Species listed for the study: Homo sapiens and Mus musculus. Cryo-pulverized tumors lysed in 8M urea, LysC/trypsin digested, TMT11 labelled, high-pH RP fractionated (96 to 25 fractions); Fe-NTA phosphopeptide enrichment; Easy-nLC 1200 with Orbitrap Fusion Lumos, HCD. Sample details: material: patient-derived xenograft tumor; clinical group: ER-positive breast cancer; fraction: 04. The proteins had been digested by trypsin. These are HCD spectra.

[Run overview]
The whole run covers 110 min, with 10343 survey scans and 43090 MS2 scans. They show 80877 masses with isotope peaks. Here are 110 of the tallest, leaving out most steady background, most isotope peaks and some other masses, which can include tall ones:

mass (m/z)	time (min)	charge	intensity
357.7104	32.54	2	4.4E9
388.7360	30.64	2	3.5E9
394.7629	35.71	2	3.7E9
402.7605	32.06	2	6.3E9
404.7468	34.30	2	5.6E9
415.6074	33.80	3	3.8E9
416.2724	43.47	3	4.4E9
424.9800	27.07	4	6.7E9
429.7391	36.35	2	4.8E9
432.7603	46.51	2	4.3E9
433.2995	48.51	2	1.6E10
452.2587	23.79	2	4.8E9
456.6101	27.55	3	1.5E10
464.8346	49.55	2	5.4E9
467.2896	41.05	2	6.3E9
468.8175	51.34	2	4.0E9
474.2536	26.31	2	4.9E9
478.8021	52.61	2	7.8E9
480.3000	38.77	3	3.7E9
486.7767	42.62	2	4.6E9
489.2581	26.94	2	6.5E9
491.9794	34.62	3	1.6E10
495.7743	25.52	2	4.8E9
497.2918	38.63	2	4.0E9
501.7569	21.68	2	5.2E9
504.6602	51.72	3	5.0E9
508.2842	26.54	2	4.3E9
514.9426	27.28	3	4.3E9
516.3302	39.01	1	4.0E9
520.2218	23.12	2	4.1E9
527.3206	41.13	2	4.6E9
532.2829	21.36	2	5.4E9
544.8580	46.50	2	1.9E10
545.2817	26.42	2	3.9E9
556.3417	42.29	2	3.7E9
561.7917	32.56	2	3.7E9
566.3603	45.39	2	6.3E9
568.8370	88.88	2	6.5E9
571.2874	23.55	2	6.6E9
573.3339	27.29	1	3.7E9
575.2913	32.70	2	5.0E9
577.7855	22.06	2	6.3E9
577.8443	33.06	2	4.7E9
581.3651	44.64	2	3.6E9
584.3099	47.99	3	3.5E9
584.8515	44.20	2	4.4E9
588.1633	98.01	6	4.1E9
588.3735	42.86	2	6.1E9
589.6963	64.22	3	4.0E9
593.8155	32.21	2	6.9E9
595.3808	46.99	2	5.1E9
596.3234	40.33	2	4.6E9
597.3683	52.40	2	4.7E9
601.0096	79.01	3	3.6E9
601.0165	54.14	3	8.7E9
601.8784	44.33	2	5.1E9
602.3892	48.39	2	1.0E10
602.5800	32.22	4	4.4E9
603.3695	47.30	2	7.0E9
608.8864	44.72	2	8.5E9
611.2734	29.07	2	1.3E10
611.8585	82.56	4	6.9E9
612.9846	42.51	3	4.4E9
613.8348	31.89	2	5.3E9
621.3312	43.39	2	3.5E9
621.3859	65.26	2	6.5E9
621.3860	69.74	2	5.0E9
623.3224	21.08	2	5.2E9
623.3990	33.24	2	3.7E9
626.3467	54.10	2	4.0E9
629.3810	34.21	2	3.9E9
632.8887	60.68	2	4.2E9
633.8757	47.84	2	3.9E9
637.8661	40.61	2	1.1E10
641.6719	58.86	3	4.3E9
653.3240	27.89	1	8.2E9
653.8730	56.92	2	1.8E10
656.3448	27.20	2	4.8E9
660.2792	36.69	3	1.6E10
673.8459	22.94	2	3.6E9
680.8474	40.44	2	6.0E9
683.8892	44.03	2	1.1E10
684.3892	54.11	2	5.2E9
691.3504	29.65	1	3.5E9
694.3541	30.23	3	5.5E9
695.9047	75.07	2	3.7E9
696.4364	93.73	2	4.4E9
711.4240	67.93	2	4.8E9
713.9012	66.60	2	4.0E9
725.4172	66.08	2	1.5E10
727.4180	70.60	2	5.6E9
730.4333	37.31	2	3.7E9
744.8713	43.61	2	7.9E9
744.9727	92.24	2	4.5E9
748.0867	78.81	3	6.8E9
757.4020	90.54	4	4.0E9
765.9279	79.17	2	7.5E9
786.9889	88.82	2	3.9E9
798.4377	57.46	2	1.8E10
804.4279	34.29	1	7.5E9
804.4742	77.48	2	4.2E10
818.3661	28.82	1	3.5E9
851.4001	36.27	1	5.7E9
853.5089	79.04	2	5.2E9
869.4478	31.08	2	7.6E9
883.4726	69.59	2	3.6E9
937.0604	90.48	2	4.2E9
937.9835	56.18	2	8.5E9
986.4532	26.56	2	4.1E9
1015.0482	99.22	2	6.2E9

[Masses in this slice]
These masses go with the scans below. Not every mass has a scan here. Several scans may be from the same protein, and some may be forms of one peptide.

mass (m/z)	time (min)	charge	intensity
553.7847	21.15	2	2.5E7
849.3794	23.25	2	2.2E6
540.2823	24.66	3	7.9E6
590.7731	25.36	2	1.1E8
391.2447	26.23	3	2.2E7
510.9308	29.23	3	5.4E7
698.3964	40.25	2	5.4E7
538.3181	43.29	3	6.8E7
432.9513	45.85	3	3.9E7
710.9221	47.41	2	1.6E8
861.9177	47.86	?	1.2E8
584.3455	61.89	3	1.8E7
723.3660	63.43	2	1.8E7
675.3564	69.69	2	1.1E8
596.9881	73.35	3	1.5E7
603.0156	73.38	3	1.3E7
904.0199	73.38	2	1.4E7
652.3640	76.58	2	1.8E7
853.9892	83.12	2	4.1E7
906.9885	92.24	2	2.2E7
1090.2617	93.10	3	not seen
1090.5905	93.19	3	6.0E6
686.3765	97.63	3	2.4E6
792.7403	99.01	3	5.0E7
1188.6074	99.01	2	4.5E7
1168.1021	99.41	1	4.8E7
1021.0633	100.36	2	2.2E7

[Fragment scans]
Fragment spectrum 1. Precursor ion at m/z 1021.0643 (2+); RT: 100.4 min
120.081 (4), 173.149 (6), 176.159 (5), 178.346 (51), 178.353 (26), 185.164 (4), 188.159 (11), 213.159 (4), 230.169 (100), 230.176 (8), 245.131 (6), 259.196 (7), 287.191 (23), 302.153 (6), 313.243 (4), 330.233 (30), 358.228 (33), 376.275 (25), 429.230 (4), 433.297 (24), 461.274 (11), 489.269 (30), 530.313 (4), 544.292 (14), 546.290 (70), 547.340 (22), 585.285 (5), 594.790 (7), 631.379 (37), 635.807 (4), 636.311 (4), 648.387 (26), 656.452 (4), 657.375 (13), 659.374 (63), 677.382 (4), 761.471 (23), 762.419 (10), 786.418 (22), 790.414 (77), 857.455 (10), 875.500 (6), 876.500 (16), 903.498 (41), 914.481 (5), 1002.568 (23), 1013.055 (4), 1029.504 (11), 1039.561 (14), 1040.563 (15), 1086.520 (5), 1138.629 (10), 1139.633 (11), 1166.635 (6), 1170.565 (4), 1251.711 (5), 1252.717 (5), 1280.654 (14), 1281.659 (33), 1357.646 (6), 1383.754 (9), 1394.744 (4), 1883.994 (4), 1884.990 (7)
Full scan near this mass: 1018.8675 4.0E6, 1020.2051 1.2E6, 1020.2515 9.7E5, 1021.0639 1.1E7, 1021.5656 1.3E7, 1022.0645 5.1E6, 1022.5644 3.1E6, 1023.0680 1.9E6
Marked peaks: [(185.164, "internal-LV-CO"), (213.159, "internal-LV"), (230.169, "whole tag"), (245.131, "internal-IM"), (259.196, "a1"), (287.191, "b1"), (302.153, "internal-MGI"), (330.233, "a2"), (358.228, "b2"), (376.275, "y1"), (433.297, "y2"), (461.274, "a3"), (489.269, "b3"), (530.313, "y3-NH3"), (546.290, "b4"), (547.340, "y3"), (631.379, "a5"), (648.387, "y4"), (659.374, "b5"), (761.471, "y5"), (762.419, "a6"), (790.414, "b6"), (875.500, "a7"), (876.500, "y6"), (903.498, "b7"), (1002.568, "b8"), (1039.561, "y7"), (1040.563, "y7 isotope"), (1138.629, "y8"), (1139.633, "y8 isotope"), (1251.711, "y9"), (1252.717, "y9 isotope"), (1280.654, "b10")]
Assignment: (tmt)-GAMGIMLVYDITNGK(tmt)
Chance of being right: 99%

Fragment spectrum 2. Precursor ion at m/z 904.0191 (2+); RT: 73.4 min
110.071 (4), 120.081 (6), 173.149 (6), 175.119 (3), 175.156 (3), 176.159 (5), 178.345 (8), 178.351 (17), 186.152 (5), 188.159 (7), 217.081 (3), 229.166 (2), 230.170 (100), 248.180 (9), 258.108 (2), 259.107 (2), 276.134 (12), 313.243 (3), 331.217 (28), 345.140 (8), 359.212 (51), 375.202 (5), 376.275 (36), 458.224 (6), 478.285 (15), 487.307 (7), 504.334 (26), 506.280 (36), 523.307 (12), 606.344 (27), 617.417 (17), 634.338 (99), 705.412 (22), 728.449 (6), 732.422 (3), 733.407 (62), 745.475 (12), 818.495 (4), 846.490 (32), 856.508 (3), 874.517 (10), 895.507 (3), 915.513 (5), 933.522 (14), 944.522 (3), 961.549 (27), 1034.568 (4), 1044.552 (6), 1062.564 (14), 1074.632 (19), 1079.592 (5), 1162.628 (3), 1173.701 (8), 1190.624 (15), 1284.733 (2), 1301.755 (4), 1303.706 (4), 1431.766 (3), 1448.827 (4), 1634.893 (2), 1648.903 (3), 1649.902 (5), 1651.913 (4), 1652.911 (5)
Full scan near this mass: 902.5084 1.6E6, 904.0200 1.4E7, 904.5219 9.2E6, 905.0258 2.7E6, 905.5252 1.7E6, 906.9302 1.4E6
Marked peaks: [(120.081, "immonium F"), (217.081, "internal-SE"), (230.170, "whole tag"), (258.108, "internal-EQ"), (276.134, "internal-FQ"), (331.217, "a1"), (345.140, "internal-SEQ"), (359.212, "b1"), (375.202, "internal-FQV"), (376.275, "y1"), (458.224, "internal-ISEQ"), (478.285, "a2"), (487.307, "y2-NH3"), (504.334, "y2"), (506.280, "b2"), (606.344, "a3"), (617.417, "y3"), (634.338, "b3"), (705.412, "a4"), (728.449, "y4-NH3"), (733.407, "b4"), (745.475, "y4"), (818.495, "a5"), (846.490, "b5"), (856.508, "y5-H2O"), (874.517, "y5"), (895.507, "precursor-NH3^2"), (915.513, "b6-H2O"), (933.522, "b6"), (944.522, "y6-NH3"), (961.549, "y6"), (1034.568, "a7"), (1044.552, "b7-H2O"), (1062.564, "b7"), (1074.632, "y7"), (1162.628, "a8"), (1173.701, "y8"), (1190.624, "b8"), (1284.733, "y9-NH3"), (1301.755, "y9"), (1303.706, "b9"), (1431.766, "b10"), (1448.827, "y10")]
Assignment: (tmt)-EFQVISEQLQK(tmt)
Chance of being right: 99%

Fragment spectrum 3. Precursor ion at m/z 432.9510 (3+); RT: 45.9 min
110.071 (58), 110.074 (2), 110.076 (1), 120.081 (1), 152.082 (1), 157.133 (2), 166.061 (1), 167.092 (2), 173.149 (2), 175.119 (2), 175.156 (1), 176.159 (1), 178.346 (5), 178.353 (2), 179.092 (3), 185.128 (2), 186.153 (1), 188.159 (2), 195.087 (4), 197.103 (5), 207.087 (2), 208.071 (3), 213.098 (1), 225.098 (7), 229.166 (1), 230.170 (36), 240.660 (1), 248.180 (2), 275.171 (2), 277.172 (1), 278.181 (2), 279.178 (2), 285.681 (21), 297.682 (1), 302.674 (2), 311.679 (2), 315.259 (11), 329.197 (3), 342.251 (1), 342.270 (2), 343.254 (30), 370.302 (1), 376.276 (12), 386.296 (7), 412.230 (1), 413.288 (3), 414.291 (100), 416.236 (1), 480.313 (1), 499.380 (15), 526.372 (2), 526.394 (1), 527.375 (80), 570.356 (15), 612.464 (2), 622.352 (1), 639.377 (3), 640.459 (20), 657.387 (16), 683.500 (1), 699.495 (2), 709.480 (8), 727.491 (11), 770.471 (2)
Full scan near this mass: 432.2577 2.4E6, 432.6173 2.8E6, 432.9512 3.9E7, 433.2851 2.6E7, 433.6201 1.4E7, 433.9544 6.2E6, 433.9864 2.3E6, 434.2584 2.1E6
Marked peaks: [(110.071, "immonium H"), (157.133, "internal-AI-CO"), (167.092, "internal-HG-CO"), (185.128, "internal-AI"), (195.087, "internal-HG"), (197.103, "internal-SH-CO"), (207.087, "internal-SH-H2O"), (225.098, "internal-SH"), (230.170, "whole tag"), (277.172, "y3-NH3^2"), (285.681, "y3^2"), (315.259, "a1"), (329.197, "y4^2"), (343.254, "b1"), (376.276, "y1"), (386.296, "a2"), (414.291, "b2"), (499.380, "a3"), (527.375, "b3"), (570.356, "y3"), (612.464, "a4"), (639.377, "y4-H2O"), (640.459, "b4"), (657.387, "y4"), (699.495, "a5"), (709.480, "b5-H2O"), (727.491, "b5"), (770.471, "y5")]
Assignment: (tmt)-IAIISHGK(tmt)
Chance of being right: 99%

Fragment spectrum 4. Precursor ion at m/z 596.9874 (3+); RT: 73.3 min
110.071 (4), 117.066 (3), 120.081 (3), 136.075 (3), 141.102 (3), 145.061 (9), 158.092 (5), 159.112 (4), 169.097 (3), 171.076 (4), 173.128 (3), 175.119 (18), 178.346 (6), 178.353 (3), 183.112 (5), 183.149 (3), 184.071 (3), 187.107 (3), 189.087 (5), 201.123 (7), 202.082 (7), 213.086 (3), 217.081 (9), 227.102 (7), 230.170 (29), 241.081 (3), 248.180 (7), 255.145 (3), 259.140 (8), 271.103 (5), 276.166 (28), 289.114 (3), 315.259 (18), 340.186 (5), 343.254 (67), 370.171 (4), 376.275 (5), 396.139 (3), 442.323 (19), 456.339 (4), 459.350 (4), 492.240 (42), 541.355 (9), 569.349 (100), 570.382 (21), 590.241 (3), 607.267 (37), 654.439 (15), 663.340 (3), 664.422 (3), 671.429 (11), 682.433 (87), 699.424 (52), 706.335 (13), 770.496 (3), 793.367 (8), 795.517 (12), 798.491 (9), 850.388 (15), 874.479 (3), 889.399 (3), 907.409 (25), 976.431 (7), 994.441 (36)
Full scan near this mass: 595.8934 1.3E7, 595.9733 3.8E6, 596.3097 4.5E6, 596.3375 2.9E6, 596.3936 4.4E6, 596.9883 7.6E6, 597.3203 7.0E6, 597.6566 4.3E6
Marked peaks: [(117.066, "internal-SG-CO"), (145.061, "internal-SG"), (158.092, "y1-NH3"), (159.112, "internal-SV-CO"), (169.097, "internal-SV-H2O"), (173.128, "internal-LS-CO"), (175.119, "y1"), (183.112, "internal-LS-H2O"), (184.071, "internal-SGG-H2O"), (187.107, "internal-SV"), (189.087, "internal-SE-CO"), (201.123, "internal-LS"), (202.082, "internal-SGG"), (217.081, "internal-SE"), (227.102, "internal-PE"), (230.170, "whole tag"), (259.140, "y2-NH3"), (276.166, "y2"), (289.114, "internal-SGGS"), (315.259, "a1"), (340.186, "internal-PEL"), (343.254, "b1"), (492.240, "y4"), (541.355, "a3"), (569.349, "b3"), (590.241, "y5-NH3"), (607.267, "y5"), (654.439, "a4"), (664.422, "b4-H2O"), (682.433, "b4"), (706.335, "y6"), (793.367, "y7"), (795.517, "b5"), (850.388, "y8"), (889.399, "y9-H2O"), (907.409, "y9"), (976.431, "y10-H2O"), (994.441, "y10")]
Assignment: (tmt)-IPELLSGGSVDSETR
Chance of being right: 99%

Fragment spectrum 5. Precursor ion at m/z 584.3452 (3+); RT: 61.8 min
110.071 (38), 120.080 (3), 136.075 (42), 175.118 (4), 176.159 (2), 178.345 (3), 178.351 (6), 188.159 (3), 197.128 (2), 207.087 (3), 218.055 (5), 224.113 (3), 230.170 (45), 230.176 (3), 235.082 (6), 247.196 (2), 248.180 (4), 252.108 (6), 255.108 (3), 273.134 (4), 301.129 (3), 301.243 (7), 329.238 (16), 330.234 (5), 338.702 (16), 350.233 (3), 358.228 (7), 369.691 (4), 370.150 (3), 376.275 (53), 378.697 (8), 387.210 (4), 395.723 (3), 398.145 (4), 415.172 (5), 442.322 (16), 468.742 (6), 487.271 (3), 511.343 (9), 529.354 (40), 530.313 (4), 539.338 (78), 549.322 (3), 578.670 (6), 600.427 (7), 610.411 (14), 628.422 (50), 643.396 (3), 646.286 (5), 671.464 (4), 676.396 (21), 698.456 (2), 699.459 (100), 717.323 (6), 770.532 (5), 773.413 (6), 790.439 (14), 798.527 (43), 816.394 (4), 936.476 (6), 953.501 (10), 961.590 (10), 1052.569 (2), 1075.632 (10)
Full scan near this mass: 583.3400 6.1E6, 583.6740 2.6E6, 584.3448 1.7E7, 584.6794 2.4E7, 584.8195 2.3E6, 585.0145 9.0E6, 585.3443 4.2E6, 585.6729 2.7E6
Marked peaks: [(110.071, "immonium H"), (136.075, "immonium Y"), (224.113, "internal-NH-CO"), (230.170, "whole tag"), (252.108, "internal-NH"), (273.134, "internal-HY-CO"), (301.129, "internal-HY"), (301.243, "a1"), (329.238, "b1"), (338.702, "y3^2"), (376.275, "y1"), (387.210, "y4-NH3^2"), (395.723, "y4^2"), (415.172, "internal-YNH"), (442.322, "b2"), (468.742, "y5-NH3^2"), (511.343, "b3-H2O"), (529.354, "b3"), (539.338, "y2"), (578.670, "precursor-NH3^3"), (600.427, "a4"), (610.411, "b4-H2O"), (628.422, "b4"), (671.464, "a5"), (676.396, "y3"), (699.459, "b5"), (770.532, "a6"), (773.413, "y4-NH3"), (790.439, "y4"), (798.527, "b6"), (936.476, "y5-NH3"), (953.501, "y5"), (961.590, "b7"), (1052.569, "y6"), (1075.632, "b8")]
Assignment: (tmt)-VLSVAVYNHYK(tmt)
Chance of being right: 99%

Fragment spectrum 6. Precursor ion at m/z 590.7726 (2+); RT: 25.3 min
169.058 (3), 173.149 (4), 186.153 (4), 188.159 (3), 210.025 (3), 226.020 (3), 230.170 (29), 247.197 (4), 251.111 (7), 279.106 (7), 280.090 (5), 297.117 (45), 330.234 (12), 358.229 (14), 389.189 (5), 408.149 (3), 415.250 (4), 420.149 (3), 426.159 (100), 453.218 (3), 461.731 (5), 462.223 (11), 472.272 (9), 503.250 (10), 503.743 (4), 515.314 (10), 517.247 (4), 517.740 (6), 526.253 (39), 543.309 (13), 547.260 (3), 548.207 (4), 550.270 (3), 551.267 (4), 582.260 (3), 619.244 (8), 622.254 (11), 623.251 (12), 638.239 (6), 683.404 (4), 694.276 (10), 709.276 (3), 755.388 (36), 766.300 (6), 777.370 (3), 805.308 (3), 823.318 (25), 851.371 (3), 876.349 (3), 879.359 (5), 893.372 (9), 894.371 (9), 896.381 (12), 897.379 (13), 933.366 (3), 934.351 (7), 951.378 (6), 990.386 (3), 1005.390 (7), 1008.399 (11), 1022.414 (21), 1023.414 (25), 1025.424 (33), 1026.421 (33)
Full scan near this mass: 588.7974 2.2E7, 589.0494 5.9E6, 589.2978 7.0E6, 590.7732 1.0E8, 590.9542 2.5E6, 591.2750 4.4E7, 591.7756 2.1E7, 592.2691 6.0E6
Marked peaks: [(230.170, "whole tag"), (280.090, "y2-H2O"), (330.234, "a1"), (358.229, "b1"), (408.149, "y4-H2O"), (415.250, "b2"), (426.159, "y4"), (472.272, "b3"), (515.314, "a4"), (543.309, "b4"), (582.260, "precursor-NH3^2"), (638.239, "y6"), (709.276, "y7"), (755.388, "b6"), (766.300, "y8"), (805.308, "y9-H2O"), (823.318, "y9")]
Assignment: (tmt)-QGGAPDAGQE and a sodium ion in place of a proton (+21.982 Da), position not fixed by the fragments
Chance of being right: 90%

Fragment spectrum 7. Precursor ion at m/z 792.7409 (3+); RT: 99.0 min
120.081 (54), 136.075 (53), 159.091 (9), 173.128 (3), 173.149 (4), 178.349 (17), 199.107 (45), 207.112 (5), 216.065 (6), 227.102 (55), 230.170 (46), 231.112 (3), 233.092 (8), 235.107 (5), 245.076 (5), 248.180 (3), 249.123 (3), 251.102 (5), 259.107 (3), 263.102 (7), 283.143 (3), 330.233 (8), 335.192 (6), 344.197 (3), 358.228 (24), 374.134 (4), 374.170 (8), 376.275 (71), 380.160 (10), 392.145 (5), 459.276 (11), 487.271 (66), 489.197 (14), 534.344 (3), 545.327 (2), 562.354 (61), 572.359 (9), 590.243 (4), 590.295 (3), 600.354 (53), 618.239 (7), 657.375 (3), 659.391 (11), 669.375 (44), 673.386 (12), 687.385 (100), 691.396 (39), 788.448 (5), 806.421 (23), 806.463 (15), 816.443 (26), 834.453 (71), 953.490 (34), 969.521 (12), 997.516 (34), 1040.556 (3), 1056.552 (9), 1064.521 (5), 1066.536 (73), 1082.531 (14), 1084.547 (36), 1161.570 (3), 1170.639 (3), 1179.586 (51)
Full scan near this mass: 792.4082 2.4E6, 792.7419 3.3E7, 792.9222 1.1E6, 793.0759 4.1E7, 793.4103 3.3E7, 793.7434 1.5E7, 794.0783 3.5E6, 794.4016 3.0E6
Marked peaks: [(120.081, "immonium F"), (136.075, "immonium Y"), (159.091, "immonium W"), (199.107, "internal-PE-CO"), (207.112, "internal-SF-CO"), (227.102, "internal-PE"), (230.170, "whole tag"), (233.092, "internal-YS-H2O"), (235.107, "internal-SF"), (245.076, "internal-DE"), (251.102, "internal-YS"), (263.102, "internal-FD"), (330.233, "a1"), (358.228, "b1"), (374.134, "internal-EFD-H2O"), (374.170, "internal-PEF"), (376.275, "y1"), (392.145, "internal-EFD"), (459.276, "a2"), (487.271, "b2"), (489.197, "internal-PEFD"), (545.327, "y2-NH3"), (562.354, "y2"), (572.359, "a3"), (590.295, "y7^2"), (600.354, "b3"), (618.239, "internal-PEFDE"), (659.391, "a4"), (669.375, "b4-H2O"), (673.386, "y3-H2O"), (687.385, "b4"), (691.396, "y3"), (806.421, "y4"), (806.463, "a5"), (816.443, "b5-H2O"), (834.453, "b5"), (953.490, "y5"), (969.521, "a6"), (997.516, "b6"), (1056.552, "a7"), (1064.521, "y6-H2O"), (1066.536, "b7-H2O"), (1082.531, "y6"), (1084.547, "b7"), (1161.570, "y7-H2O"), (1179.586, "y7")]
Assignment: (tmt)-QELSFYSIPEFDEWK(tmt)
Chance of being right: 99%

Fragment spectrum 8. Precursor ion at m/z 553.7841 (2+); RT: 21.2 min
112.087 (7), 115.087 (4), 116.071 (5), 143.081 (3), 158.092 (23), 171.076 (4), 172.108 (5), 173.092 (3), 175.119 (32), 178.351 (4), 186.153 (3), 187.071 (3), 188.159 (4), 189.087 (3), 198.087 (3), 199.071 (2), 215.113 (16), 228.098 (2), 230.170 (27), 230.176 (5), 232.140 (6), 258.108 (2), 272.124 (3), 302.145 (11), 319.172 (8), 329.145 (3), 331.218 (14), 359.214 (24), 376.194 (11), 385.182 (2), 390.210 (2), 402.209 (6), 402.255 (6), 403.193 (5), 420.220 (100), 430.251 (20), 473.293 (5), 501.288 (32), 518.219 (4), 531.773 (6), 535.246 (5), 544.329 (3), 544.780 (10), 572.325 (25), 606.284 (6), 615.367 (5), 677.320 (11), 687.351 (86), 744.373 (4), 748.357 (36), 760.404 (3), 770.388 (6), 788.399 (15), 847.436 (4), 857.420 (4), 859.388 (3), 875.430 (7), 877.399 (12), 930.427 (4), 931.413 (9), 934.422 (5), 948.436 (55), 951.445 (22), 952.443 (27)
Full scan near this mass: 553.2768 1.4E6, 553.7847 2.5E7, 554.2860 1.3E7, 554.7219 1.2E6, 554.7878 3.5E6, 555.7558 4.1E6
Marked peaks: [(112.087, "immonium R-NH3"), (115.087, "internal-AA-CO"), (143.081, "internal-AA"), (158.092, "y1-NH3"), (171.076, "internal-TS-H2O"), (175.119, "y1"), (187.071, "internal-AD"), (189.087, "internal-TS"), (215.113, "y2-NH3"), (230.170, "whole tag"), (232.140, "y2"), (258.108, "internal-AAD"), (302.145, "y3-NH3"), (319.172, "y3"), (329.145, "internal-AAAD"), (331.218, "a1"), (359.214, "b1"), (402.209, "y4-H2O"), (402.255, "a2"), (403.193, "y4-NH3"), (420.220, "y4"), (430.251, "b2"), (473.293, "a3"), (501.288, "b3"), (518.219, "y5-NH3"), (535.246, "y5"), (544.329, "a4"), (544.780, "precursor-H2O^2"), (572.325, "b4"), (606.284, "y6"), (677.320, "y7"), (687.351, "b5"), (748.357, "y8"), (760.404, "a6"), (770.388, "b6-H2O"), (788.399, "b6"), (847.436, "a7"), (857.420, "b7-H2O"), (875.430, "b7")]
Assignment: (tmt)-EAAADTSGR
Chance of being right: 99%

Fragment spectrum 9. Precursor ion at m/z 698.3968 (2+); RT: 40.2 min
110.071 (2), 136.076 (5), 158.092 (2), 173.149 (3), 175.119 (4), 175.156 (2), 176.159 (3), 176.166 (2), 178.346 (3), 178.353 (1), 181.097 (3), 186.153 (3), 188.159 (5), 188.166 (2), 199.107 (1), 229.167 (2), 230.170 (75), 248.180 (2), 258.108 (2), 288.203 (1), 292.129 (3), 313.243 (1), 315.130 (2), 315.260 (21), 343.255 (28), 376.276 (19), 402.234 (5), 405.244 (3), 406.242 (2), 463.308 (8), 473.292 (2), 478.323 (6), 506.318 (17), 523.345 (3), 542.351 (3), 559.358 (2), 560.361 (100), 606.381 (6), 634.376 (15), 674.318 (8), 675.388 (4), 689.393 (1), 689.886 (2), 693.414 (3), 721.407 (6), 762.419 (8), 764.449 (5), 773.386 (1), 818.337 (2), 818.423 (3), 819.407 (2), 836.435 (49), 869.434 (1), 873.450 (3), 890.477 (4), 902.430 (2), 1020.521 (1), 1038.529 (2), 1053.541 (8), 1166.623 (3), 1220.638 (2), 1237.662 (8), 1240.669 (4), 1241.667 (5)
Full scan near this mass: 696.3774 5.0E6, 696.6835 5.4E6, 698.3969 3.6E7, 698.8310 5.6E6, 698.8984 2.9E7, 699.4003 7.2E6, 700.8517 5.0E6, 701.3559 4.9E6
Marked peaks: [(136.076, "immonium Y"), (230.170, "whole tag"), (292.129, "internal-YQ"), (315.260, "a1"), (343.255, "b1"), (376.276, "y1"), (463.308, "y2"), (478.323, "a2"), (506.318, "b2"), (542.351, "y3-H2O"), (560.361, "y3"), (606.381, "a3"), (634.376, "b3"), (675.388, "y4"), (689.393, "precursor-H2O^2"), (689.886, "precursor-NH3^2"), (693.414, "a4"), (721.407, "b4"), (762.419, "y5"), (818.423, "b5-H2O"), (819.407, "b5-NH3"), (836.435, "b5"), (873.450, "y6-NH3"), (890.477, "y6"), (1020.521, "b7"), (1053.541, "y7")]
Assignment: (tmt)-LYQSDPSK(tmt)
Chance of being right: 99%

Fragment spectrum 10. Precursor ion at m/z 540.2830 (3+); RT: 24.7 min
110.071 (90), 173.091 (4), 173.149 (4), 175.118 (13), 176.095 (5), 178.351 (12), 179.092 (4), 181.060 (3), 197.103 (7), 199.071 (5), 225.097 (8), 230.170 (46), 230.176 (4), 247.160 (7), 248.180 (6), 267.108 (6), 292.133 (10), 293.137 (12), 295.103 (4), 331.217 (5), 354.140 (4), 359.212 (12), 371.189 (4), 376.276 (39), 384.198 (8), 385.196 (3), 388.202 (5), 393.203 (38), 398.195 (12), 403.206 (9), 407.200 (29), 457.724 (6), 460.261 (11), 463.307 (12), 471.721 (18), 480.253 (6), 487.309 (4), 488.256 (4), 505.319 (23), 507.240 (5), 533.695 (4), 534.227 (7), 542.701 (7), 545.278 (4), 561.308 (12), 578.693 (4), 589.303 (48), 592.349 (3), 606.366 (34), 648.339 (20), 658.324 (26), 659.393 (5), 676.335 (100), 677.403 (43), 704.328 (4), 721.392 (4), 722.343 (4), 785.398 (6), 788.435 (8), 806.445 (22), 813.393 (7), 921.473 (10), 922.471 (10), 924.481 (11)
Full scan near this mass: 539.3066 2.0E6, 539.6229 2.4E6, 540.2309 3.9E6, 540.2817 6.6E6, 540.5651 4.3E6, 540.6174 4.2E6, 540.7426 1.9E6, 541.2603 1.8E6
Marked peaks: [(110.071, "immonium H"), (173.091, "internal-AT"), (197.103, "internal-SH-CO"), (225.097, "internal-SH"), (230.170, "whole tag"), (267.108, "internal-HE"), (331.217, "a1"), (354.140, "internal-ESH"), (359.212, "b1"), (376.276, "y1"), (398.195, "b5-H2O^2"), (407.200, "b5^2"), (460.261, "b2"), (471.721, "b6^2"), (487.309, "y2-H2O"), (505.319, "y2"), (507.240, "b7^2"), (561.308, "a3"), (589.303, "b3"), (606.366, "y3"), (648.339, "a4"), (658.324, "b4-H2O"), (659.393, "y4-H2O"), (676.335, "b4"), (677.403, "y4"), (785.398, "a5"), (788.435, "y5-H2O"), (806.445, "y5"), (813.393, "b5")]
Assignment: (tmt)-ETESHEATEK(tmt)
Chance of being right: 99%

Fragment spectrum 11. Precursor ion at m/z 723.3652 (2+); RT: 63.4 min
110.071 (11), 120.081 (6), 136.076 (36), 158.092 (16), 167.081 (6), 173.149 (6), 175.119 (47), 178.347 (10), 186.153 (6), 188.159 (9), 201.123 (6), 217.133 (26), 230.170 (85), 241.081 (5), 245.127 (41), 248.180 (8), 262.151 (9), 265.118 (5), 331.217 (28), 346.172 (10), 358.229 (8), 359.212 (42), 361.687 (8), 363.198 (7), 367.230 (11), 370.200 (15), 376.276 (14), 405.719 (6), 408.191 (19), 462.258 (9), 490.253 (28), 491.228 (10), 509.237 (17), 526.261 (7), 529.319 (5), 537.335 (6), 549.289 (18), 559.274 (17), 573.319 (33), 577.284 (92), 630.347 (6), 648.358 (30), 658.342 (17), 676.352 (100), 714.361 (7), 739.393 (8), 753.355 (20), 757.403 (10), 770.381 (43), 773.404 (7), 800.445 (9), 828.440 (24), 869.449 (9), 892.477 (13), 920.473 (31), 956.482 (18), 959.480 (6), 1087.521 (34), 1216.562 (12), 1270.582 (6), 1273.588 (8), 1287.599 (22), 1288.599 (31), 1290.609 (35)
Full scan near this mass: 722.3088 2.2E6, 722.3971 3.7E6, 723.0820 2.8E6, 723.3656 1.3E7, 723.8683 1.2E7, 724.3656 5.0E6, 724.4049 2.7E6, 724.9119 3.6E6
Marked peaks: [(120.081, "immonium F"), (136.076, "immonium Y"), (158.092, "y1-NH3"), (175.119, "y1"), (217.133, "internal-PF-CO"), (230.170, "whole tag"), (245.127, "internal-PF"), (262.151, "y2"), (265.118, "internal-YT"), (331.217, "a1"), (346.172, "y3-NH3"), (359.212, "b1"), (363.198, "y3"), (408.191, "internal-PFY"), (462.258, "a2"), (490.253, "b2"), (509.237, "y4-NH3"), (526.261, "y4"), (549.289, "a3"), (559.274, "b3-H2O"), (577.284, "b3"), (648.358, "a4"), (658.342, "b4-H2O"), (676.352, "b4"), (714.361, "precursor-H2O^2"), (753.355, "y6-NH3"), (770.381, "y6"), (773.404, "b5"), (869.449, "y7"), (892.477, "a6"), (920.473, "b6"), (956.482, "y8"), (1087.521, "y9")]
Assignment: (tmt)-EMSVPFYTSR
Chance of being right: 99%

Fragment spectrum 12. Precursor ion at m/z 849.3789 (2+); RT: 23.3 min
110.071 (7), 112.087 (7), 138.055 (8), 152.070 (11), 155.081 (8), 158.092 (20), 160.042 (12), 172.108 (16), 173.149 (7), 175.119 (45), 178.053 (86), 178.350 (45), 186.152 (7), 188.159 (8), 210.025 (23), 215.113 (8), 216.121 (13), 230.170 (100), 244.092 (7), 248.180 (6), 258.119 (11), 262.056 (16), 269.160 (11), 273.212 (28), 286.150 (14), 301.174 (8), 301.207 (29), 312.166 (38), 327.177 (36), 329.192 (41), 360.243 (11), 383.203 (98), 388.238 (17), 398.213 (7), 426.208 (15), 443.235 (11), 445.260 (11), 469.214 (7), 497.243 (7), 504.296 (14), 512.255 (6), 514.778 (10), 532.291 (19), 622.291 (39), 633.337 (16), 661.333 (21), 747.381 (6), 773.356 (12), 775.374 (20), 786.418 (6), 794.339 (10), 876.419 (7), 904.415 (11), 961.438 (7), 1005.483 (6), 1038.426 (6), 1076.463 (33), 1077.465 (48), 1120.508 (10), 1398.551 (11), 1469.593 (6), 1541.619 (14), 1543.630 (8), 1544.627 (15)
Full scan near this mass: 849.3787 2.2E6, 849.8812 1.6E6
Marked peaks: none
Assignment: unknown

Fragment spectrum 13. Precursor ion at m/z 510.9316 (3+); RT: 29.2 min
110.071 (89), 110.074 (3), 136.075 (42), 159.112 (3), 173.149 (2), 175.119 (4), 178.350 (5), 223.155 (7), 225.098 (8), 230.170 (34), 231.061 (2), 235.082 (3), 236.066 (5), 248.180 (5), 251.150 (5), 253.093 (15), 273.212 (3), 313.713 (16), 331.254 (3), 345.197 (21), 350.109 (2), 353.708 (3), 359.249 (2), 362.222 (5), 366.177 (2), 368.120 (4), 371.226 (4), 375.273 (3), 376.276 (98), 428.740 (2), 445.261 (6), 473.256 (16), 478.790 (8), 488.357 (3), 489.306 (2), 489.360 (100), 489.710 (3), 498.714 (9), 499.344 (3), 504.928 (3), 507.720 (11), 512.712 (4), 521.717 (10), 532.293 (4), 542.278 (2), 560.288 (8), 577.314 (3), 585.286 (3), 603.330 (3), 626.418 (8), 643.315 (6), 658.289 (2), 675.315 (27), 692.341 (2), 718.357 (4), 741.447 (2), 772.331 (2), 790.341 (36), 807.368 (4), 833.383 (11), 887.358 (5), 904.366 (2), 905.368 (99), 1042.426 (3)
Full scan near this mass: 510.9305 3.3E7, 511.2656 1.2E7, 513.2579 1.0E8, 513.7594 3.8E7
Marked peaks: [(110.071, "immonium H"), (223.155, "internal-HL-CO"), (225.098, "internal-DH-CO"), (230.170, "whole tag"), (231.061, "internal-DD"), (251.150, "internal-HL"), (253.093, "internal-DH"), (313.713, "y3^2"), (345.197, "b1"), (359.249, "y1-NH3"), (362.222, "y4-H2O^2"), (366.177, "internal-DHL"), (368.120, "internal-DDH"), (371.226, "y4^2"), (376.276, "y1"), (428.740, "y5^2"), (445.261, "a2"), (473.256, "b2"), (489.360, "y2"), (504.928, "precursor-H2O^3"), (512.712, "b7-H2O^2"), (521.717, "b7^2"), (532.293, "a3"), (542.278, "b3-H2O"), (560.288, "b3"), (585.286, "y8-NH3^2"), (626.418, "y3"), (658.289, "b4-NH3"), (675.315, "b4"), (741.447, "y4"), (772.331, "b5-H2O"), (790.341, "b5"), (887.358, "b6-H2O"), (905.368, "b6"), (1042.426, "b7")]
Assignment: (tmt)-DQSDDDHLK(tmt)
Chance of being right: 99%

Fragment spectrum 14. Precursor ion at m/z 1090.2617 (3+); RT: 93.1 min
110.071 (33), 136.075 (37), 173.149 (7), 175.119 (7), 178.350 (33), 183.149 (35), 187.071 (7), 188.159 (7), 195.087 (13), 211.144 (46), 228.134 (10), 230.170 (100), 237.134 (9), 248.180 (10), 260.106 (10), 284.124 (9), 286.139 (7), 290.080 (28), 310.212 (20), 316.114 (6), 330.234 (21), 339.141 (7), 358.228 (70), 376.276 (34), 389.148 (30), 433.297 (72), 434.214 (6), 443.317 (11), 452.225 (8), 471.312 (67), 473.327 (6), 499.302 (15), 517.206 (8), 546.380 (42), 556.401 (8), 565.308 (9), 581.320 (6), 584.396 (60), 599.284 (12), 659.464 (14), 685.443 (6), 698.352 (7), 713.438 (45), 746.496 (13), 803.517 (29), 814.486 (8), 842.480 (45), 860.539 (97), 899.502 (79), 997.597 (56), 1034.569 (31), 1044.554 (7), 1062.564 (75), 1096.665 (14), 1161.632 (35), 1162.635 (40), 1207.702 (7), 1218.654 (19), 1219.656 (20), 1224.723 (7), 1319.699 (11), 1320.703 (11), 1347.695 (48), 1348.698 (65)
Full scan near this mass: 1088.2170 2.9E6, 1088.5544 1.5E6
Marked peaks: [(110.071, "immonium H"), (136.075, "immonium Y"), (183.149, "internal-PL-CO"), (187.071, "internal-EG"), (195.087, "internal-HG"), (211.144, "internal-PL"), (228.134, "internal-VQ"), (230.170, "whole tag"), (237.134, "internal-VH"), (260.106, "internal-VC(cam)"), (284.124, "internal-GEP"), (286.139, "internal-VGE"), (290.080, "internal-C(cam)E"), (310.212, "internal-PLV"), (316.114, "internal-EEG"), (330.234, "y4^2"), (339.141, "internal-HGGS"), (358.228, "b1"), (376.276, "y1"), (389.148, "internal-VC(cam)E"), (433.297, "y2"), (443.317, "a2"), (471.312, "b2"), (499.302, "y8^2"), (517.206, "internal-C(cam)EVQ"), (546.380, "y3"), (556.401, "a3"), (584.396, "b3"), (599.284, "internal-PLVC(cam)E"), (659.464, "y4"), (685.443, "a4"), (698.352, "internal-PLVC(cam)EV"), (713.438, "b4"), (746.496, "y5"), (803.517, "y6"), (814.486, "a5"), (842.480, "b5"), (860.539, "y7"), (899.502, "b6"), (997.597, "y8"), (1034.569, "a7"), (1044.554, "b7-H2O"), (1062.564, "b7"), (1096.665, "y9"), (1161.632, "b8"), (1162.635, "b8 isotope"), (1207.702, "y10-NH3"), (1218.654, "b9"), (1219.656, "b9 isotope"), (1224.723, "y10"), (1319.699, "a10"), (1320.703, "a10 isotope"), (1347.695, "b10"), (1348.698, "b10 isotope")]
Assignment: (tmt)-QLIEEGYVGEPLVC(cam)EVQVHGGSLLGK(tmt)
Chance of being right: 99%

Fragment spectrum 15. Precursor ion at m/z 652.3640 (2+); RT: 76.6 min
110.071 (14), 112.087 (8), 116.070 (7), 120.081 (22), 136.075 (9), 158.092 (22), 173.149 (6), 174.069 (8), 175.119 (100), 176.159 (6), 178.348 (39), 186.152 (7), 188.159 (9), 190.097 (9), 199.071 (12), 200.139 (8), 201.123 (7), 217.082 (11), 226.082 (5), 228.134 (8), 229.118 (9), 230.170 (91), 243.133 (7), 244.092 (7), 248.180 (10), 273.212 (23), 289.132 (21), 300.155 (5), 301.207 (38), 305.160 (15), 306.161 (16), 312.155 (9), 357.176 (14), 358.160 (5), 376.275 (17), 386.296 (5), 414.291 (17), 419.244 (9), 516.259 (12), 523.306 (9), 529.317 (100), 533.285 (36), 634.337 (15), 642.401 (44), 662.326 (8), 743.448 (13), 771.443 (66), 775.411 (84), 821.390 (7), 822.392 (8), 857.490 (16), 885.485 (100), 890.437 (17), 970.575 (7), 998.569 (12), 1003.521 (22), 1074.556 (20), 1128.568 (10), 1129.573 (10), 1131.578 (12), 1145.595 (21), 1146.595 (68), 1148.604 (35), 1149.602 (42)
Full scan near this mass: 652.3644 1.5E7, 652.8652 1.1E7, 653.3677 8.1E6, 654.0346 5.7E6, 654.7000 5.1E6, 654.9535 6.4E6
Marked peaks: [(112.087, "immonium R-NH3"), (158.092, "y1-NH3"), (175.119, "y1"), (200.139, "internal-NI-CO"), (201.123, "internal-LD-CO"), (226.082, "internal-EN-H2O"), (228.134, "internal-NI"), (229.118, "internal-LD"), (230.170, "whole tag"), (243.133, "internal-LE"), (244.092, "internal-EN"), (273.212, "a1"), (289.132, "y2-NH3"), (301.207, "b1"), (306.161, "y2"), (357.176, "internal-LEN"), (358.160, "internal-DLE"), (386.296, "a2"), (414.291, "b2"), (419.244, "y3"), (516.259, "y4-NH3"), (529.317, "b3"), (533.285, "y4"), (642.401, "b4"), (662.326, "y5"), (743.448, "a5"), (771.443, "b5"), (775.411, "y6"), (857.490, "a6"), (885.485, "b6"), (890.437, "y7"), (970.575, "a7"), (998.569, "b7"), (1003.521, "y8")]
Assignment: (tmt)-ALDLENIMR
Chance of being right: 99%

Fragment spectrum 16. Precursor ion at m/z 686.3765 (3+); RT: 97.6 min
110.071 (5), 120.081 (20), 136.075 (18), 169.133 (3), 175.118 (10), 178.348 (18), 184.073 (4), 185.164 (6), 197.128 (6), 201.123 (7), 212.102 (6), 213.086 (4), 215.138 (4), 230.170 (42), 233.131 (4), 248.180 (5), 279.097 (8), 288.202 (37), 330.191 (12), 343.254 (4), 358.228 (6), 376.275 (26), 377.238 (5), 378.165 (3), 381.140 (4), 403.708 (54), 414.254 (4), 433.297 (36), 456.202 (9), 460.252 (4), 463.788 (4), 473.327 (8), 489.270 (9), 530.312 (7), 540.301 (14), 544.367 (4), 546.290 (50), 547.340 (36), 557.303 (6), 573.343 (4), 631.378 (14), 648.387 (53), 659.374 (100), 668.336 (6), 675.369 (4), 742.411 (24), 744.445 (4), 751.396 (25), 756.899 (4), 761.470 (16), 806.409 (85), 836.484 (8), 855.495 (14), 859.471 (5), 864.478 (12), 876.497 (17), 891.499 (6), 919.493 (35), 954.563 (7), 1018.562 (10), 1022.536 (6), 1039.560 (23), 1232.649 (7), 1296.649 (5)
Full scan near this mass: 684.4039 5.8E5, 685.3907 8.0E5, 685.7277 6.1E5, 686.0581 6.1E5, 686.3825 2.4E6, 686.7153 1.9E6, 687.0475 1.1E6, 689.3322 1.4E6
Against scan 1, this peptide measures about 15.99 Da heavier. The peaks in common include scan 1's b5, y1, y2, y3, y4, y5, y6 and y7. Moved by the same mass: that scan's b6 to 806.409, b7 to 919.493, b8 to 1018.562, b10 to 1296.649.
Marked peaks: [(136.075, "immonium Y"), (197.128, "internal-IT-H2O"), (215.138, "internal-IT"), (230.170, "whole tag"), (279.097, "internal-YD"), (358.228, "b2"), (376.275, "y1"), (378.165, "internal-VYD"), (433.297, "y2"), (489.270, "b3"), (530.312, "y3-NH3"), (546.290, "b4"), (547.340, "y3"), (631.378, "a5"), (648.387, "y4"), (659.374, "b5"), (742.411, "b6-CH4SO"), (744.445, "y5-NH3"), (761.470, "y5"), (806.409, "b6"), (855.495, "b7-CH4SO"), (859.471, "y6-NH3"), (876.497, "y6"), (891.499, "a7"), (919.493, "b7"), (954.563, "b8-CH4SO"), (1018.562, "b8"), (1022.536, "y7-NH3"), (1039.560, "y7"), (1232.649, "b10-CH4SO"), (1296.649, "b10")]
Assignment: (tmt)-GAMGIM(ox)LVYDITNGK(tmt)
Chance of being right: 99%

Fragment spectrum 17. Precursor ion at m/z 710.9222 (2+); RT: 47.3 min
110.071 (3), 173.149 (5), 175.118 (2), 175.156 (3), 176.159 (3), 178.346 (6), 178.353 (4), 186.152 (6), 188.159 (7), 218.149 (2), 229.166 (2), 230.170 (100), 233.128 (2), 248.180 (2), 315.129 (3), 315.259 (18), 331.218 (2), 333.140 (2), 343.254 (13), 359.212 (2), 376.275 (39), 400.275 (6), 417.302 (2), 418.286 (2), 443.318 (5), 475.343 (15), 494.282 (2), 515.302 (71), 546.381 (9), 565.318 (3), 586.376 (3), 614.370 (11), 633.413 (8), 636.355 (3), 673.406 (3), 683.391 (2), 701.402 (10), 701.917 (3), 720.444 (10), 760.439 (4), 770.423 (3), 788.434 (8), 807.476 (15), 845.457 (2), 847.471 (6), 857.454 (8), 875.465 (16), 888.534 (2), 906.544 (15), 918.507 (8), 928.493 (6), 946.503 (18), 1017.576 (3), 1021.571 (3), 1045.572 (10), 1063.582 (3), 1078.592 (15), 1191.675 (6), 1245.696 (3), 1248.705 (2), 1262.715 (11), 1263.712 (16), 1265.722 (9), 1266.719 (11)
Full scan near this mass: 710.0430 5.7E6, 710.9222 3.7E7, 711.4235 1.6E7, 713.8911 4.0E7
Marked peaks: [(230.170, "whole tag"), (315.259, "a1"), (333.140, "internal-SSSA"), (343.254, "b1"), (376.275, "y1"), (400.275, "b2"), (475.343, "y2"), (515.302, "b3"), (546.381, "y3"), (586.376, "a4"), (614.370, "b4"), (633.413, "y4"), (673.406, "a5"), (683.391, "b5-H2O"), (701.402, "b5"), (701.917, "precursor-H2O^2"), (720.444, "y5"), (760.439, "a6"), (770.423, "b6-H2O"), (788.434, "b6"), (807.476, "y6"), (847.471, "a7"), (857.454, "b7-H2O"), (875.465, "b7"), (888.534, "y7-H2O"), (906.544, "y7"), (918.507, "a8"), (928.493, "b8-H2O"), (946.503, "b8"), (1017.576, "a9"), (1021.571, "y8"), (1045.572, "b9"), (1078.592, "y9")]
Assignment: (tmt)-IGDVSSSAVK(tmt)
Chance of being right: 99%

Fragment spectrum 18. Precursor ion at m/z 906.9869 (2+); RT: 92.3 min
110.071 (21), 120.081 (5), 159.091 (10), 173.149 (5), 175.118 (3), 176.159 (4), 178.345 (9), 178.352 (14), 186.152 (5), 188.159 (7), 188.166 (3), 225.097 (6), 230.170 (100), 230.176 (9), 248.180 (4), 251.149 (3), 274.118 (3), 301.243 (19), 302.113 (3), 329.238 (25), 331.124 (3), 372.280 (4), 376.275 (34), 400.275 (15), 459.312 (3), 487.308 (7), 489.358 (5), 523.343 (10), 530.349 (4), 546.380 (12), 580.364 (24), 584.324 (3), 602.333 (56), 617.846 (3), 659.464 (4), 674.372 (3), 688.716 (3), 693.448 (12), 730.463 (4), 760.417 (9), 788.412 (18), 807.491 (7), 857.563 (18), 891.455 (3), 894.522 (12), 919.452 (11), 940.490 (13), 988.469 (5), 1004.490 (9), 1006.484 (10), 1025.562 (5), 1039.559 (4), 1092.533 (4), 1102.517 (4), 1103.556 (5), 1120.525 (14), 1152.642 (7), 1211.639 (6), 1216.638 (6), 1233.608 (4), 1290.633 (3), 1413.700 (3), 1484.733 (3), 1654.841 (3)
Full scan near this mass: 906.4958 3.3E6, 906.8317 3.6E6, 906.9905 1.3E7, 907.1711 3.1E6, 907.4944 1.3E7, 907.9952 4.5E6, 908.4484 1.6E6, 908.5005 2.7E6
Marked peaks: [(120.081, "immonium F"), (159.091, "immonium W"), (230.170, "whole tag"), (274.118, "internal-DW-CO"), (301.243, "a1"), (302.113, "internal-DW"), (329.238, "b1"), (372.280, "a2"), (376.275, "y1"), (400.275, "b2"), (459.312, "a3"), (487.308, "b3"), (523.343, "y2"), (580.364, "y3"), (584.324, "b4-H2O"), (602.333, "b4"), (693.448, "y4"), (760.417, "a5"), (788.412, "b5"), (807.491, "y5"), (891.455, "a6"), (894.522, "y6"), (919.452, "b6"), (988.469, "b7-H2O"), (1006.484, "b7"), (1025.562, "y7"), (1092.533, "a8"), (1102.517, "b8-H2O"), (1120.525, "b8"), (1211.639, "y8"), (1233.608, "b9"), (1290.633, "b10"), (1413.700, "y10"), (1484.733, "y11")]
Assignment: (tmt)-VASDWMSNLGFK(tmt)
Chance of being right: 99%

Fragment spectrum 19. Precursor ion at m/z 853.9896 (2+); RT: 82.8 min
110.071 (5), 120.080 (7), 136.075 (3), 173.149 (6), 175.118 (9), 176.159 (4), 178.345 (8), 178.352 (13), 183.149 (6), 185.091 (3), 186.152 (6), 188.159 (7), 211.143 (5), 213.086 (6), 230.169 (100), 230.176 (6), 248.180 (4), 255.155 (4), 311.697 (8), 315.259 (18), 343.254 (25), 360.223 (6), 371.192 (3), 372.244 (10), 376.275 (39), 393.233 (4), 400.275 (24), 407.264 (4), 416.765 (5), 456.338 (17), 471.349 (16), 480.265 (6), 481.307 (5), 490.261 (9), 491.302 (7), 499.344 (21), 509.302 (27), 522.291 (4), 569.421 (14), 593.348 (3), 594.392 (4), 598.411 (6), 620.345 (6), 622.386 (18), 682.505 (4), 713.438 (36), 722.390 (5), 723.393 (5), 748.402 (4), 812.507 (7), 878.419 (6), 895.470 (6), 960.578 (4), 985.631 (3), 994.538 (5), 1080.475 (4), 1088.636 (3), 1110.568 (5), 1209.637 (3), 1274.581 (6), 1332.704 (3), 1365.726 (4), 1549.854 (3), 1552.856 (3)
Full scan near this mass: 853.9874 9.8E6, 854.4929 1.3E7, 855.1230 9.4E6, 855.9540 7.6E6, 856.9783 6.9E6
Marked peaks: [(120.080, "immonium F"), (230.169, "whole tag"), (315.259, "a1"), (343.254, "b1"), (371.192, "internal-GVVD"), (376.275, "y1"), (400.275, "b2"), (471.349, "a3"), (491.302, "y2"), (499.344, "b3"), (598.411, "b4"), (620.345, "y3"), (713.438, "b5"), (748.402, "y4"), (812.507, "b6"), (895.470, "y5"), (994.538, "y6")]
Assignment: (tmt)-LGVVDVFQEDK(tmt)
Chance of being right: 99%

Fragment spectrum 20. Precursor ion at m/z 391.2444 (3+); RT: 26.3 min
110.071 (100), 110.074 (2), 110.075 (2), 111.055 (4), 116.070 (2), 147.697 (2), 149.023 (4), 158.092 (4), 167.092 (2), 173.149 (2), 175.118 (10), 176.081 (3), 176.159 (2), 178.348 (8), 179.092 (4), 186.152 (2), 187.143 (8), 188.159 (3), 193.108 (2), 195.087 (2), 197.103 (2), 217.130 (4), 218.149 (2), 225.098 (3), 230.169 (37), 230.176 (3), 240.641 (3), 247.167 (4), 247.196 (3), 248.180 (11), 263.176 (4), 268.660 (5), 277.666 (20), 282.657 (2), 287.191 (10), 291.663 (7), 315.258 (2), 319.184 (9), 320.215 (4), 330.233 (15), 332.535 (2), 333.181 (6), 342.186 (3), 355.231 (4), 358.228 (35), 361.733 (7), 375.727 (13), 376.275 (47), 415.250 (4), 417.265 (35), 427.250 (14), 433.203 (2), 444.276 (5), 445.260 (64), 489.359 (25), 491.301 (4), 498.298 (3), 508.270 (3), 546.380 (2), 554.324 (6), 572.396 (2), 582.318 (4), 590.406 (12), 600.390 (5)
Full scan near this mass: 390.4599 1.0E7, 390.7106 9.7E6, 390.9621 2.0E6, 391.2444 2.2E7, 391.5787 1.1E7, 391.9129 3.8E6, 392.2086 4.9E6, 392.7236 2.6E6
Marked peaks: [(110.071, "immonium H"), (197.103, "internal-SH-CO"), (225.098, "internal-SH"), (230.169, "whole tag"), (282.657, "b4-H2O^2"), (287.191, "b1"), (291.663, "b4^2"), (330.233, "a2"), (333.181, "b5-H2O^2"), (342.186, "b5^2"), (355.231, "y4-H2O^2"), (358.228, "b2"), (376.275, "y1"), (417.265, "a3"), (427.250, "b3-H2O"), (445.260, "b3"), (489.359, "y2"), (554.324, "a4"), (572.396, "y3-H2O"), (582.318, "b4"), (590.406, "y3")]
Assignment: (tmt)-GASHTLK(tmt)
Chance of being right: 50%
Alternatives: (tmt)-GASHTIK(tmt) - 50%
I/L variants: identical fragment masses.

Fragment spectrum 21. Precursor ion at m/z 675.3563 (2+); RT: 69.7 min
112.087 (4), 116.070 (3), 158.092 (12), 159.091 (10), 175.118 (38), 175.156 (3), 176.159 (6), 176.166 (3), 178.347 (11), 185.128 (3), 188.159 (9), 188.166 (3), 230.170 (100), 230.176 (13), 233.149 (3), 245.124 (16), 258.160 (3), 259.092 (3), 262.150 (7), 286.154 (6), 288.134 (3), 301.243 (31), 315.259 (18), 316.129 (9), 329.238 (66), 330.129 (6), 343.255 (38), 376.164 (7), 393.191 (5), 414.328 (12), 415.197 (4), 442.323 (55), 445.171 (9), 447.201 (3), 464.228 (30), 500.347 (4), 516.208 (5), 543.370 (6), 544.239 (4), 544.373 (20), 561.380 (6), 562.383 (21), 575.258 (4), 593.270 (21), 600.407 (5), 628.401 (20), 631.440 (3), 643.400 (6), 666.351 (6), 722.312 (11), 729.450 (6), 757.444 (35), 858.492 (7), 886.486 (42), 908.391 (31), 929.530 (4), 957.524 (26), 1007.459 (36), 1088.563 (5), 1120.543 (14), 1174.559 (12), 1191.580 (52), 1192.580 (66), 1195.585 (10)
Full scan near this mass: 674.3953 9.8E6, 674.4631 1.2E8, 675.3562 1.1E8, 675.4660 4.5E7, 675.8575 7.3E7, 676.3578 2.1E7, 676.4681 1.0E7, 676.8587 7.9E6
Marked peaks: [(112.087, "immonium R-NH3"), (158.092, "y1-NH3"), (159.091, "immonium W"), (175.118, "y1"), (230.170, "whole tag"), (245.124, "y2-NH3"), (258.160, "internal-VW-CO"), (259.092, "internal-EE"), (262.150, "y2"), (286.154, "internal-VW"), (288.134, "y5-H2O^2"), (315.259, "a1"), (316.129, "internal-WE"), (330.129, "internal-EEA"), (343.255, "b1"), (376.164, "y3-NH3"), (393.191, "y3"), (414.328, "a2"), (415.197, "internal-VWE"), (442.323, "b2"), (445.171, "internal-WEE"), (447.201, "y4-NH3"), (464.228, "y4"), (516.208, "internal-WEEA"), (544.239, "internal-VWEE"), (575.258, "y5-H2O"), (593.270, "y5"), (600.407, "a3"), (628.401, "b3"), (666.351, "precursor-H2O^2"), (722.312, "y6"), (729.450, "a4"), (757.444, "b4"), (858.492, "a5"), (886.486, "b5"), (908.391, "y7"), (929.530, "a6"), (957.524, "b6"), (1007.459, "y8"), (1088.563, "b7")]
Assignment: (tmt)-LVWEEAMSR
Chance of being right: 99%

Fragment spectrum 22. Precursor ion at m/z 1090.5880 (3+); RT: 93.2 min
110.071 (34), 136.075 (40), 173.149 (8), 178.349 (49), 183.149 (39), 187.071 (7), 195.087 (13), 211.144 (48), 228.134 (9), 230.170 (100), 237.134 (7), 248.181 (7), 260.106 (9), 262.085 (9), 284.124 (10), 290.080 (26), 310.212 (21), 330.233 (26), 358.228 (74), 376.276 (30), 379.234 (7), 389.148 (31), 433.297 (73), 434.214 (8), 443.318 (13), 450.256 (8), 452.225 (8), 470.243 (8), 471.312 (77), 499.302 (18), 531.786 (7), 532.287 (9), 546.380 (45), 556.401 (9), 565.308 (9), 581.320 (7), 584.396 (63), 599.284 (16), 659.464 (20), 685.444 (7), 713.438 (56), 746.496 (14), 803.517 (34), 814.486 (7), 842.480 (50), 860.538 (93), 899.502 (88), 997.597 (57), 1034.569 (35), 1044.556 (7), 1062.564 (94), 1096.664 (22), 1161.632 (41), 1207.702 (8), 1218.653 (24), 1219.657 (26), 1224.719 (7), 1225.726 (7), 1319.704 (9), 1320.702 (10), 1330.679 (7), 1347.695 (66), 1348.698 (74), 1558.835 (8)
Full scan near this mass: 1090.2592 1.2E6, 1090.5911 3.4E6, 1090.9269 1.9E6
Marked peaks: [(110.071, "immonium H"), (136.075, "immonium Y"), (183.149, "internal-PL-CO"), (187.071, "internal-EG"), (195.087, "internal-HG"), (211.144, "internal-PL"), (228.134, "internal-VQ"), (230.170, "whole tag"), (237.134, "internal-VH"), (260.106, "internal-VC(cam)"), (262.085, "internal-C(cam)E-CO"), (284.124, "internal-GEP"), (290.080, "internal-C(cam)E"), (310.212, "internal-PLV"), (330.233, "y4^2"), (358.228, "b1"), (376.276, "y1"), (389.148, "internal-VC(cam)E"), (433.297, "y2"), (443.318, "a2"), (470.243, "internal-PLVC(cam)"), (471.312, "b2"), (499.302, "y8^2"), (546.380, "y3"), (556.401, "a3"), (584.396, "b3"), (599.284, "internal-PLVC(cam)E"), (659.464, "y4"), (685.444, "a4"), (713.438, "b4"), (746.496, "y5"), (803.517, "y6"), (814.486, "a5"), (842.480, "b5"), (860.538, "y7"), (899.502, "b6"), (997.597, "y8"), (1034.569, "a7"), (1044.556, "b7-H2O"), (1062.564, "b7"), (1096.664, "y9"), (1161.632, "b8"), (1207.702, "y10-NH3"), (1218.653, "b9"), (1219.657, "b9 isotope"), (1224.719, "y10"), (1225.726, "y10 isotope"), (1319.704, "a10"), (1320.702, "a10 isotope"), (1330.679, "b10-NH3"), (1347.695, "b10"), (1348.698, "b10 isotope")]
Assignment: (tmt)-QLIEEGYVGEPLVC(cam)EVQVHGGSLLGK(tmt) via the M+1 peak
Chance of being right: 90%
Alternatives: (tmt)-QLIEEGYVGEPLVC(cam)EVQ(deam)VHGGSLLGK(tmt) - 5%
The extra dalton could be deamidation or an isotope peak.

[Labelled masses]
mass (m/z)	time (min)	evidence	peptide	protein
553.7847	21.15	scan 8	(tmt)-EAAADTSGR	Fmnl1
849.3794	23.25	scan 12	unassigned	-
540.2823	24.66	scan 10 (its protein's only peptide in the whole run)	(tmt)-ETESHEATEK(tmt)	Sde2 (rests on one peptide)
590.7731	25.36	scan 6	(tmt)-QGGAPDAGQE with a sodium ion in place of a proton (+21.982 Da) (unlocalised)	CCT3
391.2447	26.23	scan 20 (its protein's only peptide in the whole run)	(tmt)-GASHTLK(tmt) (I or L uncertain)	Serpinb1a (or a close relative) (rests on one peptide)
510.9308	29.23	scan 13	(tmt)-DQSDDDHLK(tmt)	ABCA1
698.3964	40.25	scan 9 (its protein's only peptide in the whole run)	(tmt)-LYQSDPSK(tmt)	Man2a1 (rests on one peptide)
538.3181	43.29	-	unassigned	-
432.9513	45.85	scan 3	(tmt)-IAIISHGK(tmt)	ABCA1 (or a close relative)
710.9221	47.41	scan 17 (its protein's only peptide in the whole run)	(tmt)-IGDVSSSAVK(tmt)	YTHDF1 (rests on one peptide)
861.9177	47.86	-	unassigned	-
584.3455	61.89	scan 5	(tmt)-VLSVAVYNHYK(tmt)	CLPX
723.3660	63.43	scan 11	(tmt)-EMSVPFYTSR	GFOD1
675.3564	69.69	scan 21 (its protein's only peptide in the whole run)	(tmt)-LVWEEAMSR	ECM1 (rests on one peptide)
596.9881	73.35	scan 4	(tmt)-IPELLSGGSVDSETR	Serpinb9
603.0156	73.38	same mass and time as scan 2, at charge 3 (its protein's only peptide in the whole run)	(tmt)-EFQVISEQLQK(tmt)	GPBP1 (rests on one peptide)
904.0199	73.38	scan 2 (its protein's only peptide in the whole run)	(tmt)-EFQVISEQLQK(tmt)	GPBP1 (rests on one peptide)
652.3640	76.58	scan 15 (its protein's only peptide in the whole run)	(tmt)-ALDLENIMR	RNF138 (rests on one peptide)
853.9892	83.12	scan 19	(tmt)-LGVVDVFQEDK(tmt)	Serpinb9
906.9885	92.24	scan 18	(tmt)-VASDWMSNLGFK(tmt)	Fmnl1
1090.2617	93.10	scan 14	(tmt)-QLIEEGYVGEPLVC(cam)EVQVHGGSLLGK(tmt)	GFOD1
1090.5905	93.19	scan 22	(tmt)-QLIEEGYVGEPLVC(cam)EVQVHGGSLLGK(tmt) via the M+1 peak	GFOD1
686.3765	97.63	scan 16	(tmt)-GAMGIM(ox)LVYDITNGK(tmt)	RAB10
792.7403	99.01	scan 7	(tmt)-QELSFYSIPEFDEWK(tmt)	Top2b
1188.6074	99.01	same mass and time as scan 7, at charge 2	(tmt)-QELSFYSIPEFDEWK(tmt)	Top2b
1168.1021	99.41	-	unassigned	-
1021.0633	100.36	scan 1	(tmt)-GAMGIMLVYDITNGK(tmt)	RAB10

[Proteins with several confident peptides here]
- Scans 3 and 13: 2 peptides of Phospholipid-transporting ATPase ABCA1 (ABCA1, O95477, Homo sapiens). These scans cover residues 1101-1108 and 2223-2231 of its 2261 residues. 1 of the peptides could also come from a close relative.
- Scans 4 and 19: 2 peptides of Leukocyte elastase inhibitor (Serpinb9, O08797, Mus musculus). These scans cover residues 144-158 and 287-297 of its 374 residues.
- Scans 8 and 18: 2 peptides of Formin-like protein 1 (Fmnl1, Q9JL26, Mus musculus). These scans cover residues 100-111 and 1005-1013 of its 1094 residues.
- Scans 11, 14 and 22: 2 peptides of Glucose-fructose oxidoreductase domain-containing protein 1 (GFOD1, Q9NXC2, Homo sapiens). These scans cover residues 45-54 and 133-158 of its 390 residues.